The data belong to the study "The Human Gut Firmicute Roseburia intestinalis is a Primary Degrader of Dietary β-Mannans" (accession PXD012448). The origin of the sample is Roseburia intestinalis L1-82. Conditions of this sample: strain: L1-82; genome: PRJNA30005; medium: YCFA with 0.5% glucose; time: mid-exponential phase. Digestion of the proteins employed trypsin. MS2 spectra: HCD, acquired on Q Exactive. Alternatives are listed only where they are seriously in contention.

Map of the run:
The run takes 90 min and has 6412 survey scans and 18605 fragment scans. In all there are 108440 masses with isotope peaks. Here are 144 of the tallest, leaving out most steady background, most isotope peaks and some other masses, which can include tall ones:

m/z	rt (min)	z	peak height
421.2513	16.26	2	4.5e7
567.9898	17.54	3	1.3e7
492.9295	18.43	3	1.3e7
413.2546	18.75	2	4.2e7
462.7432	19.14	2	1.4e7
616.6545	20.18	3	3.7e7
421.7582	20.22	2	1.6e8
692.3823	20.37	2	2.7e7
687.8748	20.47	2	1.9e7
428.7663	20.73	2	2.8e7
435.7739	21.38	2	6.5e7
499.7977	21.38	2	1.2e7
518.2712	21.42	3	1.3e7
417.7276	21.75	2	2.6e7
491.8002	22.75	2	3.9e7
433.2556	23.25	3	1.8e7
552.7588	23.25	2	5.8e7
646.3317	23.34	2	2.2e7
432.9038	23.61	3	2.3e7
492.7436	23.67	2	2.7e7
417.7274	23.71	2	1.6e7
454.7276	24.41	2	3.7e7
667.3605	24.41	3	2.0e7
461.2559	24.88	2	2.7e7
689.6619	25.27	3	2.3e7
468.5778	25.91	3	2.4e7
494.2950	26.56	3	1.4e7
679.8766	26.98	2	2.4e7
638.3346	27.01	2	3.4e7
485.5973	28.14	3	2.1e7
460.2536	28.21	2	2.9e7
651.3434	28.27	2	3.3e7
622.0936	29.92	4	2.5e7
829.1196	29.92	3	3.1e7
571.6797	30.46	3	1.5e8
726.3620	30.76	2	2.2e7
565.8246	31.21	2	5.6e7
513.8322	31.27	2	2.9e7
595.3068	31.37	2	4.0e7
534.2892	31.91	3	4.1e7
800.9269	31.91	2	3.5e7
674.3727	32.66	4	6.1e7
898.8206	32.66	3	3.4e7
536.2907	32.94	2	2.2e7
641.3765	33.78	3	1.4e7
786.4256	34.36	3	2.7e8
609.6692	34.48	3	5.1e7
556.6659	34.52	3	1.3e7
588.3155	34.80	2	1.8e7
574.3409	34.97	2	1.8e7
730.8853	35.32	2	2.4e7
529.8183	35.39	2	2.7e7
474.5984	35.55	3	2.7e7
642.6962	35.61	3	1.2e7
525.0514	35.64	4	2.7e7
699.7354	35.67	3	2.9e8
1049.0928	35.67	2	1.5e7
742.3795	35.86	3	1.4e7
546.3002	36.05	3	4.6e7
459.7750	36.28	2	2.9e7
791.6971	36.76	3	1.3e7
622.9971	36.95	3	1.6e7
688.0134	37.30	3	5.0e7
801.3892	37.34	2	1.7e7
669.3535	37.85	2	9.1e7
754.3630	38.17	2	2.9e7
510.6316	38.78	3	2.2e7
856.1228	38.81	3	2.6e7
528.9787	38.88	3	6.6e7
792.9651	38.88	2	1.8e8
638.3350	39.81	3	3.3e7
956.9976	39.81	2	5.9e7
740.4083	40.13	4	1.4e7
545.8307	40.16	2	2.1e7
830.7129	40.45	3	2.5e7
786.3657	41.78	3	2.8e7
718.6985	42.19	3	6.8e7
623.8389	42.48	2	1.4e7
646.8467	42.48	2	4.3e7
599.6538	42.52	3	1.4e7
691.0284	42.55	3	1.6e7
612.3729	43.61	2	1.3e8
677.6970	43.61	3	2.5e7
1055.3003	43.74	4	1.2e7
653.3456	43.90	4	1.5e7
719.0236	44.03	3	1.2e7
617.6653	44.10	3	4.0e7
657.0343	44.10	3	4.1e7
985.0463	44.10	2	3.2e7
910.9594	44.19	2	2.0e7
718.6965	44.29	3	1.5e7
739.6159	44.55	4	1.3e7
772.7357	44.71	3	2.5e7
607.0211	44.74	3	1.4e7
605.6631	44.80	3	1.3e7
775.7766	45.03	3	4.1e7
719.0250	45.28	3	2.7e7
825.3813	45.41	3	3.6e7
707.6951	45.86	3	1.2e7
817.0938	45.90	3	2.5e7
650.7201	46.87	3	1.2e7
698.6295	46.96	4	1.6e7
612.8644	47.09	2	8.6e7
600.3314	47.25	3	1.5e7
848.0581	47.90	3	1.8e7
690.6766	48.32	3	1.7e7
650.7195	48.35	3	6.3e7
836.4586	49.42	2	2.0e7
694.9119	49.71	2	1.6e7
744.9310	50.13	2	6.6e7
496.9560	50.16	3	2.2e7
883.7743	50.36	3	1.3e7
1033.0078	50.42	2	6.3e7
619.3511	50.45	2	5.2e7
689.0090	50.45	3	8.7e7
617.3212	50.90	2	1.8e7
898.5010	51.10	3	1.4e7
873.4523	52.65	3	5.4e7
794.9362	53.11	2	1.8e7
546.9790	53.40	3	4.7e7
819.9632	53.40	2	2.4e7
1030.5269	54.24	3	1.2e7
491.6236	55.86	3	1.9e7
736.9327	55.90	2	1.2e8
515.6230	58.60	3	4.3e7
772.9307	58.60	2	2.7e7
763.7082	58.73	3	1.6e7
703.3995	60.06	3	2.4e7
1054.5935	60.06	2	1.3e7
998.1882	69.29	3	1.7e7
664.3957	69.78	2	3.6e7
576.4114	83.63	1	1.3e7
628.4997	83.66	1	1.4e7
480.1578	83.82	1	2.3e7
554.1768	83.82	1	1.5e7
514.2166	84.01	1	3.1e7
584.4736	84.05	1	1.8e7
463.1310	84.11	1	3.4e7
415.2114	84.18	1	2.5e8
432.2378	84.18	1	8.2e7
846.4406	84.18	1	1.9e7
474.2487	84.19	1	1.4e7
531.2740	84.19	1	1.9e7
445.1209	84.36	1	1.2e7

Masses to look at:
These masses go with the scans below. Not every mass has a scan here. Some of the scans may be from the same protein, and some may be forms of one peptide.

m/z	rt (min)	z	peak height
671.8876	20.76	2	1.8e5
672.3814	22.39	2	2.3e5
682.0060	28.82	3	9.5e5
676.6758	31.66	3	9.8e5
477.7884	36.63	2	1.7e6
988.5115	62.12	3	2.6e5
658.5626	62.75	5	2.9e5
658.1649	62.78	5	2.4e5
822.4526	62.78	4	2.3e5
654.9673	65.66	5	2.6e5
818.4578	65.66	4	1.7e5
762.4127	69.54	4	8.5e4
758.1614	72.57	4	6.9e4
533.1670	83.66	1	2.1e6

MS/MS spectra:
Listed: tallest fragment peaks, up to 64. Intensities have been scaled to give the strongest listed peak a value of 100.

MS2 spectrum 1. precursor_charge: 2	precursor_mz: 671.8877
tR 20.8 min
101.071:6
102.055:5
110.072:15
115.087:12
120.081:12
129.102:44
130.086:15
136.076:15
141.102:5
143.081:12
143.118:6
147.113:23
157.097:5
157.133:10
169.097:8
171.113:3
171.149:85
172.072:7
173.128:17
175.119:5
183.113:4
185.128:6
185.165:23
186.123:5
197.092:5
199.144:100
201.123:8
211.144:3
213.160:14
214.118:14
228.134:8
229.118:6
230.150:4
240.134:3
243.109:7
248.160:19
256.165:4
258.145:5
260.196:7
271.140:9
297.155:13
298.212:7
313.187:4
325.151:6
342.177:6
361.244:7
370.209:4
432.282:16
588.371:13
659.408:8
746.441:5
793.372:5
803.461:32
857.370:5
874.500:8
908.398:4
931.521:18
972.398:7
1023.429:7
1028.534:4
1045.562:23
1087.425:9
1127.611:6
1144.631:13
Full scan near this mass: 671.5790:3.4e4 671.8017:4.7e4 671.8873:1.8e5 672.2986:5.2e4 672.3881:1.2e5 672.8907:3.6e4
Top hit: VVVNGAGSAGVAITK (confidence 99%)
Protein: Malic enzyme, NAD binding domain protein (ROSINTL182_06812, C7GA82)
Assignments: 199.144 b2 | 171.149 a2 | 129.102 y1-H2O | 803.461 y9 | 147.113 y1 | 1045.562 y12 | 248.160 y2 | 931.521 y11 | 432.282 y4 | 130.086 y1-NH3 | 214.118 internal VN | 1144.631 y13 | 588.371 y6 | 157.133 internal AI-CO | 271.140 internal VNG | 874.500 y10 | 659.408 y7 | 228.134 internal AGV | 243.109 internal NGA | 361.244 y3 | 298.212 b3 | 172.072 internal NG | 1127.611 y13-NH3 | 143.118 internal VA-CO | 342.177 internal VNGA | 185.128 internal AI | 746.441 y8 | 186.123 internal VN-CO | 157.097 internal GV | 1028.534 y12-NH3 | 370.209 internal VVNG | 230.150 y2-H2O | 313.187 internal VVN | 171.113 internal VA

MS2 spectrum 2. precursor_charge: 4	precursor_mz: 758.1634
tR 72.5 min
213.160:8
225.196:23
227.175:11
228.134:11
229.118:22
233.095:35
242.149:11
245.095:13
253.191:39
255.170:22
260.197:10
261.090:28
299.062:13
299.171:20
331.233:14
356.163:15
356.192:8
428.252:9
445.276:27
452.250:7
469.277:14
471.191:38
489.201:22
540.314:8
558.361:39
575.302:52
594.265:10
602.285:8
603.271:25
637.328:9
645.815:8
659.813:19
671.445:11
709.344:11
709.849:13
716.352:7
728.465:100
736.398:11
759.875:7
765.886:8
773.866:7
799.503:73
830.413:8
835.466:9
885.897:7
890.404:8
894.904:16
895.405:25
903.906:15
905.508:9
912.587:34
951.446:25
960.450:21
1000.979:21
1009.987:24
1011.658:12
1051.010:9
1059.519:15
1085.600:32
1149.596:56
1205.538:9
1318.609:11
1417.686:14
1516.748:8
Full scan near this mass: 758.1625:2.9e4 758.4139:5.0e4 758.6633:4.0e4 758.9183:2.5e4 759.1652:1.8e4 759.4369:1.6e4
Top hit: EMLDIPVFHDDQHGTAIVVLAGIINALK (confidence 99%)
Protein: Malic enzyme, NAD binding domain protein (ROSINTL182_06812, C7GA82)
Assignments: 728.465 y7 | 799.503 y8 | 558.361 y5 | 471.191 b4-H2O | 233.095 a2 | 912.587 y9 | 261.090 b2 | 445.276 y4 | 951.446 b17-H2O^2 | 895.405 b16-H2O^2 iso1 | 1009.987 b18^2 | 489.201 b4 | 229.118 internal LD | 960.450 b17^2 | 1000.979 b18-H2O^2 | 299.171 internal INA | 894.904 b16-H2O^2 | 903.906 b16^2 | 1059.519 b19^2 | 356.163 b3-H2O | 331.233 y3 | 1011.658 y10 | 227.175 internal II | 228.134 internal IN | 671.445 y6 | 242.149 internal LAG | 260.197 y2 | 1051.010 b19-NH3^2 | 428.252 y4-NH3 | 602.285 b5 | 213.160 internal IV

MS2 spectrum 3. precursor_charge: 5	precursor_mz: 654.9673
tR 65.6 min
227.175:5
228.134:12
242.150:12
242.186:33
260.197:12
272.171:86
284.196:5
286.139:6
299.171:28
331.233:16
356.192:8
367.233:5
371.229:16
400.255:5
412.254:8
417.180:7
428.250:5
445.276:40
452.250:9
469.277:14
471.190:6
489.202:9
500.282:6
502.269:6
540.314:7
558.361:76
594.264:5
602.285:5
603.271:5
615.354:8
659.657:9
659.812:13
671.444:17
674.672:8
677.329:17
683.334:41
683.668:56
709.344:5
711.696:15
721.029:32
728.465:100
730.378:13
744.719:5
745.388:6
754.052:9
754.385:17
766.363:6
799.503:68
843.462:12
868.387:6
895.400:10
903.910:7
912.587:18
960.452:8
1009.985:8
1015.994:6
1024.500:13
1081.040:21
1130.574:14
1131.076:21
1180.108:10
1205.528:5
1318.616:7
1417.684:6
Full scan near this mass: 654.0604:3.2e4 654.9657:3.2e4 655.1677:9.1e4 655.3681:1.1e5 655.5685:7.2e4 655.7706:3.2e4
Against scan 2, this peptide measures about 241.18 Da heavier. The peaks in common include scan 2's y2, y3, y4, y5, y6, y7, y8 and y9. Shifted by that mass, divided by the ion's charge: that scan's b2 to 502.269 (b4 here), b4 to 730.378 (b6 here), b5 to 843.462 (b7 here), b16^2 to 1024.500 (b18^2 here), b17^2 to 1081.040 (b19^2 here).
Top hit: LKEMLDIPVFHDDQHGTAIVVLAGIINALK (confidence 99%)
Protein: Malic enzyme, NAD binding domain protein (ROSINTL182_06812, C7GA82)
Assignments: 728.465 y7 | 558.361 y5 | 799.503 y8 | 683.668 b18^3 iso1 | 683.334 b18^3 | 445.276 y4 | 242.186 b2 | 721.029 b19^3 | 299.171 b5-H2O^2 | 1131.076 b20^2 iso1 | 1081.040 b19^2 | 912.587 y9 | 671.444 y6 | 754.385 b20^3 iso1 | 331.233 y3 | 371.229 b3 | 1130.574 b20^2 | 730.378 b6 | 1024.500 b18^2 | 242.150 internal LAG | 228.134 internal IN | 843.462 b7 | 260.197 y2 | 1180.108 b21^2 | 659.657 b17^3 | 489.202 internal EMLD | 754.052 b20^3 | 615.354 b5 | 412.254 internal IINA | 502.269 b4 | 1015.994 b18-NH3^2 | 428.250 y4-NH3 | 227.175 internal II | 400.255 y8^2 | 284.196 internal AIV

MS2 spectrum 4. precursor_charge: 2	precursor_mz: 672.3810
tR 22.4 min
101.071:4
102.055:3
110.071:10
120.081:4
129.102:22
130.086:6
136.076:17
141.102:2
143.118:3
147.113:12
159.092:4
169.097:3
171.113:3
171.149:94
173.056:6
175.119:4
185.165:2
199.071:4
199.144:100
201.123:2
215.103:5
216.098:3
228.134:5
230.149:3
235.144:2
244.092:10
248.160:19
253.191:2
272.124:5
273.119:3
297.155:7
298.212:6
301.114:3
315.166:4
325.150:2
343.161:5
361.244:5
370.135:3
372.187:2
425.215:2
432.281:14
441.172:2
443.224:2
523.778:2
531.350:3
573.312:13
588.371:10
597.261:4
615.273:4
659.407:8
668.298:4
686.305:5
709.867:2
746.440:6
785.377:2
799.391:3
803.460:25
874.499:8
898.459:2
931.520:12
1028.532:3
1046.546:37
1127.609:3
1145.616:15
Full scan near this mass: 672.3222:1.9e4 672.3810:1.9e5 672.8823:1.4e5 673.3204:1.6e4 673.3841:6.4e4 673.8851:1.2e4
Compared with scan 1, this peptide measures about 0.99 Da heavier. Shared peaks include that scan's y3, y4, y6, y7, y8, y9, y10 and y11. Moved by the same mass: that scan's y12 to 1046.546, y13 to 1145.616.
Top hit: VVVN(+0.98)GAGSAGVAITK (confidence 99%)
Protein: Malic enzyme, NAD binding domain protein (ROSINTL182_06812, C7GA82)
Assignments: 199.144 b2 | 171.149 a2 | 1046.546 y12 | 803.460 y9 | 129.102 y1-H2O | 248.160 y2 | 1145.616 y13 | 432.281 y4 | 573.312 y13^2 | 931.520 y11 | 147.113 y1 | 588.371 y6 | 244.092 internal N(+0.98)GA | 874.499 y10 | 659.407 y7 | 746.440 y8 | 130.086 y1-NH3 | 173.056 internal N(+0.98)G | 298.212 b3 | 361.244 y3 | 215.103 internal VN(+0.98) | 228.134 internal AGV | 343.161 internal VN(+0.98)GA | 272.124 internal VN(+0.98)G | 315.166 internal SAGV | 301.114 internal N(+0.98)GAG | 1127.609 y13-H2O | 171.113 internal VA | 230.149 y2-H2O | 1028.532 y12-H2O | 143.118 internal VA-CO | 531.350 y5 | 216.098 internal AGS | 273.119 internal GAGS | 523.778 y12^2

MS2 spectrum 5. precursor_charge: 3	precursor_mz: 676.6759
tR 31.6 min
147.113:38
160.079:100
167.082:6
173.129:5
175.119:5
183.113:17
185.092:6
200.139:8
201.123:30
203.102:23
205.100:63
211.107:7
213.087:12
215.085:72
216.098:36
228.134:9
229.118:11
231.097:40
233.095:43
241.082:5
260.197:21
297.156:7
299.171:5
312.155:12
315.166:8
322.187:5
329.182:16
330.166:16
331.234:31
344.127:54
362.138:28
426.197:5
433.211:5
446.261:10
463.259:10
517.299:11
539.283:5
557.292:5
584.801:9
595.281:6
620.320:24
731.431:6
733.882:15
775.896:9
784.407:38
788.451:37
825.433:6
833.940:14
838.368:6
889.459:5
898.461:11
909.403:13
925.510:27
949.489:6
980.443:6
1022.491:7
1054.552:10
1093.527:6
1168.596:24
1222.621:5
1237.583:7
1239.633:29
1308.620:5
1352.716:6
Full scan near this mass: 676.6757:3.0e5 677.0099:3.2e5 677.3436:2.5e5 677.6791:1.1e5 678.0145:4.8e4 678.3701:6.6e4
Top hit: MTEVTNLANEHGTLADALK (confidence 99%)
Protein: Malic enzyme, NAD binding domain protein (ROSINTL182_06812, C7GA82)
Assignments: 215.085 b2-H2O | 205.100 a2 | 344.127 b3-H2O | 233.095 b2 | 231.097 internal TE | 147.113 y1 | 784.407 y15^2 | 788.451 y8 | 216.098 internal TN | 331.234 y3 | 201.123 internal VT | 1239.633 y12 | 362.138 b3 | 925.510 y9 | 1168.596 y11 | 620.320 y12^2 | 203.102 internal TE-CO | 260.197 y2 | 183.113 internal VT-H2O | 330.166 internal TEV | 329.182 internal TNL | 733.882 y14^2 | 833.940 y16^2 | 312.155 internal TEV-H2O | 213.087 internal TE-H2O | 517.299 y5 | 229.118 internal EV | 898.461 y17^2 | 446.261 y4 | 1054.552 y10 | 463.259 y9^2 | 228.134 internal NL | 775.896 y15-NH3^2 | 584.801 y11^2 | 315.166 internal VTN | 200.139 internal NL-CO | 211.107 internal EV-H2O | 297.156 internal VTN-H2O | 1352.716 y13 | 731.431 y7 | 825.433 y16-NH3^2 | 299.171 internal NLA | 889.459 y17-H2O^2 | 173.129 internal VT-CO

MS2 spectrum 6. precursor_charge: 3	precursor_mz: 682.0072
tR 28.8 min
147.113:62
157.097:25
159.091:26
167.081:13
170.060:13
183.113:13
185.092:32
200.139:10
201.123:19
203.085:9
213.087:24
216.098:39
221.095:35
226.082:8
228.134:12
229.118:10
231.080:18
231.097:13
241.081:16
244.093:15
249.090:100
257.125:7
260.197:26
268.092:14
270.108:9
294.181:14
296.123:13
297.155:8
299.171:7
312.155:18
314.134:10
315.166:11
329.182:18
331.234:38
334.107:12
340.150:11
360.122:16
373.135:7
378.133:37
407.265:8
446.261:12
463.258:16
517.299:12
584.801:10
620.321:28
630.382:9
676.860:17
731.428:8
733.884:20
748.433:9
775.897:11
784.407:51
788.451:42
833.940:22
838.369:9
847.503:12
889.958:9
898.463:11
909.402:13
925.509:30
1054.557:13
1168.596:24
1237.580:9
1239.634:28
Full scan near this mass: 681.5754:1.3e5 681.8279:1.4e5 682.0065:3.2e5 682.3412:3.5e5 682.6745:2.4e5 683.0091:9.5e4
Against scan 5, the neutral mass is about 15.99 Da heavier. Recurring here: scan 5's y11, y11^2, y12, y12^2, y14^2, y15^2, y16^2 and y17^2. Moved by the same mass: scan 5's b2 to 249.090, b3 to 378.133.
Top hit: M(+15.99)TEVTNLANEHGTLADALK (confidence 99%)
Protein: Malic enzyme, NAD binding domain protein (ROSINTL182_06812, C7GA82)
Assignments: 249.090 b2 | 147.113 y1 | 784.407 y15^2 | 788.451 y8 | 216.098 internal TN | 331.234 y3 | 378.133 b3 | 221.095 a2 | 185.092 b2-CH4SO | 925.509 y9 | 1239.634 y12 | 620.321 y12^2 | 260.197 y2 | 213.087 internal TE-H2O | 1168.596 y11 | 833.940 y16^2 | 733.884 y14^2 | 201.123 internal VT | 231.080 b2-H2O | 329.182 internal TNL | 676.860 y13^2 | 360.122 b3-H2O | 463.258 y9^2 | 244.093 internal NE | 231.097 internal TE | 1054.557 y10 | 183.113 internal VT-H2O | 517.299 y5 | 446.261 y4 | 228.134 internal NL | 775.897 y15-NH3^2 | 898.463 y17^2 | 315.166 internal VTN | 200.139 internal NL-CO | 584.801 y11^2 | 229.118 internal EV | 314.134 b3-CH4SO | 630.382 y6 | 297.155 internal VTN-H2O | 731.428 y7 | 226.082 internal NE-H2O | 299.171 internal NLA

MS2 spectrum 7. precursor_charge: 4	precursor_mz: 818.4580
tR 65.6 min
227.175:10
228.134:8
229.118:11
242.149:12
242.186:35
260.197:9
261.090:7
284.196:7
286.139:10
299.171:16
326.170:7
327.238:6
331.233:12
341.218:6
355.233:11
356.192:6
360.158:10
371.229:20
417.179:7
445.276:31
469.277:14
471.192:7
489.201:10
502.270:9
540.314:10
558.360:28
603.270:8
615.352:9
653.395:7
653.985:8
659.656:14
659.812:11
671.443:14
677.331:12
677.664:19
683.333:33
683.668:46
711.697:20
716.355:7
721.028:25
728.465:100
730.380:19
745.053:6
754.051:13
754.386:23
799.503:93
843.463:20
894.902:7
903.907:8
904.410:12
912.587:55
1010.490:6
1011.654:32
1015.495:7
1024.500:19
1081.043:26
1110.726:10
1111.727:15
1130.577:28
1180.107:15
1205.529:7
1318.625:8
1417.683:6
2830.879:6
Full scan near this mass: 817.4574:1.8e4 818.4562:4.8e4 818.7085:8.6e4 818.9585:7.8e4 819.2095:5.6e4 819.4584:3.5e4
Same neutral mass as scan 3, in a different charge state and at about the same time. Shared peaks include scan 3's y2, y3, y4, y5, y6, y7, y8 and y9.
Top hit: LKEMLDIPVFHDDQHGTAIVVLAGIINALK (confidence 99%)
Protein: Malic enzyme, NAD binding domain protein (ROSINTL182_06812, C7GA82)
Assignments: 728.465 y7 | 799.503 y8 | 912.587 y9 | 683.668 b18^3 iso1 | 242.186 b2 | 683.333 b18^3 | 1011.654 y10 | 445.276 y4 | 558.360 y5 | 1130.577 b20^2 | 1081.043 b19^2 | 721.028 b19^3 | 754.386 b20^3 iso1 | 371.229 b3 | 843.463 b7 | 1024.500 b18^2 | 730.380 b6 | 299.171 internal INA | 1180.107 b21^2 | 659.656 b17^3 | 671.443 y6 | 754.051 b20^3 | 242.149 internal LAG | 331.233 y3 | 355.233 internal LAGI | 229.118 internal LD | 1110.726 y11 | 360.158 internal MLD | 227.175 internal II | 489.201 internal EMLD | 260.197 y2 | 615.352 b5 | 502.270 b4 | 228.134 internal IN | 261.090 internal EM | 1015.495 b18-H2O^2 | 326.170 internal DIP | 284.196 internal AIV | 341.218 internal IIN

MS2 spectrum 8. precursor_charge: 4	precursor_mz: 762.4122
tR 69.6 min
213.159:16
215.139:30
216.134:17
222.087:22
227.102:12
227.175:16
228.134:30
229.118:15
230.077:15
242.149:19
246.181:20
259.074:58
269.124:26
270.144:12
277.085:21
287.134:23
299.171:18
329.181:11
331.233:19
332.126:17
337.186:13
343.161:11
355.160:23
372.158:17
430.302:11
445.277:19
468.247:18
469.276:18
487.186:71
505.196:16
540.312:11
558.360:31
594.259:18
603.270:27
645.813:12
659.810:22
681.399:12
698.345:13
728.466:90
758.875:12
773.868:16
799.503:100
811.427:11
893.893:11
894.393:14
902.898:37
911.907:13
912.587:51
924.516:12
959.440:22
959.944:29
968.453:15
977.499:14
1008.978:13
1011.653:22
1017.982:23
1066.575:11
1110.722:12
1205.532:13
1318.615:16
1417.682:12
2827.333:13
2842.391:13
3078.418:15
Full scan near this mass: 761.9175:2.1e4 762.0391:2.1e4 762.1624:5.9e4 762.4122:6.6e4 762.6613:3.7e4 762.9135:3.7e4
Top hit: EM(+15.99)LDIPVFHDDQHGTAIVVLAGIINALK at M+1 (confidence 90%)
Protein: Malic enzyme, NAD binding domain protein (ROSINTL182_06812, C7GA82)
Assignments: 799.503 y8 | 728.466 y7 | 487.186 b4-H2O | 259.074 b2-H2O | 912.587 y9 | 902.898 b16-H2O^2 | 558.360 y5 | 228.134 internal IN | 959.944 b17-NH3^2 | 1017.982 b18^2 | 1011.653 y10 | 959.440 b17-H2O^2 | 277.085 b2 | 242.149 internal LAG | 331.233 y3 | 445.277 y4 | 299.171 internal INA | 372.158 b3-H2O | 227.175 internal II | 213.159 internal IV | 505.196 b4 | 968.453 b17^2 | 229.118 internal LD | 911.907 b16^2 | 1008.978 b18-H2O^2 | 1110.722 y11

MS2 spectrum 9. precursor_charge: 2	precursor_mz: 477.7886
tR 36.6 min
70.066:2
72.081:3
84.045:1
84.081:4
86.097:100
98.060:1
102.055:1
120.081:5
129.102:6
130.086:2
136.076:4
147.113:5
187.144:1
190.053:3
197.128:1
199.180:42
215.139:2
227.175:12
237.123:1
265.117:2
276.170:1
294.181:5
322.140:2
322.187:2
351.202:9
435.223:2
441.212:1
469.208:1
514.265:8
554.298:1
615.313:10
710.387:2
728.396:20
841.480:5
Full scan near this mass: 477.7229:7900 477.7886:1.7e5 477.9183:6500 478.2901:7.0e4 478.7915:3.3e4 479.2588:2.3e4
Top hit: LLLTYGFK (confidence 99%)
Protein: Malic enzyme, NAD binding domain protein (ROSINTL182_06812, C7GA82)
Assignments: 86.097 immonium L/I | 199.180 a2 | 728.396 y6 | 227.175 b2 | 615.313 y5 | 351.202 y3 | 514.265 y4 | 129.102 y1-H2O | 147.113 y1 | 841.480 y7 | 294.181 y2 | 120.081 immonium F | 136.076 immonium Y | 84.081 immonium K-NH3 | 130.086 y1-NH3 | 322.140 internal TYG | 215.139 internal LT | 435.223 internal LTYG | 710.387 y6-H2O | 265.117 internal TY | 187.144 internal LT-CO | 237.123 internal TY-CO | 197.128 internal LT-H2O | 469.208 internal TYGF | 276.170 y2-H2O

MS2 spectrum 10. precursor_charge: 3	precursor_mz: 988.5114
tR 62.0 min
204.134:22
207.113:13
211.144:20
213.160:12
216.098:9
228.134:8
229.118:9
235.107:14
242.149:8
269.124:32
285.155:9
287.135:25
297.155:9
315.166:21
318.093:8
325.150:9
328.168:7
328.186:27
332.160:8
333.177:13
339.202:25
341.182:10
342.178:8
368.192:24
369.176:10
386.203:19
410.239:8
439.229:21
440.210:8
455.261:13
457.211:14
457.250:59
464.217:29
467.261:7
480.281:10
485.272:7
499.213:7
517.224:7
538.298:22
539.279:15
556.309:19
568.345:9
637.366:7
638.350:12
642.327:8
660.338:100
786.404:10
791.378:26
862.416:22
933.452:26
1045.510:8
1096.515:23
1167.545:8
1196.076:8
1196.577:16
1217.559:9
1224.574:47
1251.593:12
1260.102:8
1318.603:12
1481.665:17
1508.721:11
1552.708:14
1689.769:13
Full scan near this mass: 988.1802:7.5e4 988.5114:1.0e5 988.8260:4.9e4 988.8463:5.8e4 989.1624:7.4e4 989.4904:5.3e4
Top hit: ANTVAVVSDGSAVLGLGNIGAYAAMPVMEGK at M+1 (confidence 90%)
Protein: Malic enzyme, NAD binding domain protein (ROSINTL182_06812, C7GA82)
Assignments: 660.338 y6 | 1224.574 y12 | 269.124 b3-H2O | 464.217 y4 | 791.378 y7 | 933.452 y9 | 287.135 b3 | 368.192 b4-H2O | 1096.515 y10 | 204.134 y2 | 862.416 y8 | 538.298 b6-H2O | 439.229 b5-H2O | 315.166 y3-H2O | 556.309 b6 | 386.203 b4 | 539.279 b6-NH3 | 235.107 internal AY | 457.211 internal PVME | 207.113 internal AY-CO | 333.177 y3 | 638.350 b7-NH3 | 213.160 internal VL | 1508.721 y15 | 369.176 b4-NH3 | 216.098 internal NT | 285.155 internal LGN | 642.327 y6-H2O | 228.134 internal NI | 342.178 internal GLGN | 440.210 b5-NH3 | 1167.545 y11 | 242.149 internal IGA | 328.168 internal MPV | 637.366 b7-H2O

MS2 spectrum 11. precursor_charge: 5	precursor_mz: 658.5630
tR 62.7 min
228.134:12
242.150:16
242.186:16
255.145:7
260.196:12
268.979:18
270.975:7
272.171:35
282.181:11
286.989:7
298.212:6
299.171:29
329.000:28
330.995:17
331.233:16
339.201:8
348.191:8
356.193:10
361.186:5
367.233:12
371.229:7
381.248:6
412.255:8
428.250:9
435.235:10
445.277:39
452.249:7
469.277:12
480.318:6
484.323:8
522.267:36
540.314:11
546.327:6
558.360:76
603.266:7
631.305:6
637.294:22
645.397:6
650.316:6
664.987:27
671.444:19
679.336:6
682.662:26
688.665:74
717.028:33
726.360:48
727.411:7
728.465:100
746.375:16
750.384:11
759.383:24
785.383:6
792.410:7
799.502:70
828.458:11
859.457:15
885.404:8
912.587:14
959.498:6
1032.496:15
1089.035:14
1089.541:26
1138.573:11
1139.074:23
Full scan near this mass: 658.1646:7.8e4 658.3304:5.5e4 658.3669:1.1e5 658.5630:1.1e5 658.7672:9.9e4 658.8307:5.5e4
Top hit: LKEM(+15.99)LDIPVFHDDQHGTAIVVLAGIINALK at M+2 (confidence 98%)
Protein: Malic enzyme, NAD binding domain protein (ROSINTL182_06812, C7GA82)
Assignments: 728.465 y7 | 558.360 y5 | 688.665 b18^3 | 799.502 y8 | 726.360 b19^3 | 445.277 y4 | 299.171 internal INA | 664.987 b17^3 | 1089.541 b19^2 iso1 | 759.383 b20^3 | 1139.074 b20^2 iso1 | 671.444 y6 | 242.186 b2 | 746.375 b6 | 242.150 internal LAG | 331.233 y3 | 859.457 b7 | 1032.496 b18^2 | 1089.035 b19^2 | 912.587 y9 | 260.196 y2 | 228.134 internal IN | 1138.573 b20^2 | 428.250 y4-NH3 | 412.255 internal IINA | 371.229 b3 | 792.410 b21^3 | 631.305 b16^3 | 785.383 b13^2

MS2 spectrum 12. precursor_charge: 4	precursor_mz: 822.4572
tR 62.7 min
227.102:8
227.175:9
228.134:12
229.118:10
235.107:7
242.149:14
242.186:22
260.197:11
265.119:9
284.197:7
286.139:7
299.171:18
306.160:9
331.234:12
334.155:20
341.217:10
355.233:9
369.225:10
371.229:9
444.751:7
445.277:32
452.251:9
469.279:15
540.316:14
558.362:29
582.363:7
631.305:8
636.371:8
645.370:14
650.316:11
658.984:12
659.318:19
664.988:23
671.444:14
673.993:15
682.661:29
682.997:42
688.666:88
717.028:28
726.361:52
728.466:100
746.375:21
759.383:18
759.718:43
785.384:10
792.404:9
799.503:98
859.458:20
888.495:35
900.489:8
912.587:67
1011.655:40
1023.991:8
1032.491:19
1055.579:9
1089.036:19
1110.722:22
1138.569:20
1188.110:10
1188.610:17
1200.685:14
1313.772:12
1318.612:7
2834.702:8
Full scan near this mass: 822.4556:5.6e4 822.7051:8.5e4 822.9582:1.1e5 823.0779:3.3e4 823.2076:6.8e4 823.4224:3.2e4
Against scan 7, this peptide measures about 16.00 Da heavier. Recurring here: that scan's y4, y5, y6, y7, y8, y9, y10 and y11. Shifted by that mass, divided by the ion's charge: scan 7's b6 to 746.375, b7 to 859.458, b17^3 to 664.988, b18^2 to 1032.491, b18^3 to 688.666.
Top hit: LKEM(+15.99)LDIPVFHDDQHGTAIVVLAGIINALK (confidence 99%)
Protein: Malic enzyme, NAD binding domain protein (ROSINTL182_06812, C7GA82)
Assignments: 728.466 y7 | 799.503 y8 | 688.666 b18^3 | 912.587 y9 | 726.361 b19^3 | 759.718 b20^3 iso1 | 1011.655 y10 | 445.277 y4 | 558.362 y5 | 664.988 b17^3 | 242.186 b2 | 1110.722 y11 | 746.375 b6 | 1138.569 b20^2 | 859.458 b7 | 1032.491 b18^2 | 1089.036 b19^2 | 759.383 b20^3 | 299.171 internal INA | 1188.610 b21^2 iso1 | 671.444 y6 | 242.149 internal LAG | 228.134 internal IN | 331.234 y3 | 260.197 y2 | 229.118 internal LD | 785.384 b13^2 | 1188.110 b21^2 | 341.217 internal IIN | 792.404 b21^3 | 1055.579 b9 | 371.229 b3 | 355.233 internal LAGI | 227.175 internal II | 631.305 b16^3 | 1023.991 b18-NH3^2 | 284.197 internal AIV

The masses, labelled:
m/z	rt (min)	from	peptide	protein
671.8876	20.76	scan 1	VVVNGAGSAGVAITK	Malic enzyme, NAD binding domain protein (C7GA82)
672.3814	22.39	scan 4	VVVN(+0.98)GAGSAGVAITK	Malic enzyme, NAD binding domain protein (C7GA82)
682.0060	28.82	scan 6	M(+15.99)TEVTNLANEHGTLADALK	Malic enzyme, NAD binding domain protein (C7GA82)
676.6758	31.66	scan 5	MTEVTNLANEHGTLADALK	Malic enzyme, NAD binding domain protein (C7GA82)
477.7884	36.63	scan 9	LLLTYGFK	Malic enzyme, NAD binding domain protein (C7GA82)
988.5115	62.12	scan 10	ANTVAVVSDGSAVLGLGNIGAYAAMPVMEGK at M+1	Malic enzyme, NAD binding domain protein (C7GA82)
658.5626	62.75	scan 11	LKEM(+15.99)LDIPVFHDDQHGTAIVVLAGIINALK at M+2	Malic enzyme, NAD binding domain protein (C7GA82)
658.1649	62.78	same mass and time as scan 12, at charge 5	LKEM(+15.99)LDIPVFHDDQHGTAIVVLAGIINALK	Malic enzyme, NAD binding domain protein (C7GA82)
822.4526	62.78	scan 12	LKEM(+15.99)LDIPVFHDDQHGTAIVVLAGIINALK	Malic enzyme, NAD binding domain protein (C7GA82)
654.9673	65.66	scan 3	LKEMLDIPVFHDDQHGTAIVVLAGIINALK	Malic enzyme, NAD binding domain protein (C7GA82)
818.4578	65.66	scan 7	LKEMLDIPVFHDDQHGTAIVVLAGIINALK	Malic enzyme, NAD binding domain protein (C7GA82)
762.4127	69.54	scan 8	EM(+15.99)LDIPVFHDDQHGTAIVVLAGIINALK at M+1	Malic enzyme, NAD binding domain protein (C7GA82)
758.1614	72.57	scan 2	EMLDIPVFHDDQHGTAIVVLAGIINALK	Malic enzyme, NAD binding domain protein (C7GA82)
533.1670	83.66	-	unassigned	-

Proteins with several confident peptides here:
- Scans 1, 2, 3, 4, 5, 6, 7, 8, 9, 10, 11 and 12: 6 peptides of Malic enzyme, NAD binding domain protein (ROSINTL182_06812, C7GA82). These scans cover residues 63-93, 149-178, 189-211 and 236-254 of its 385 residues.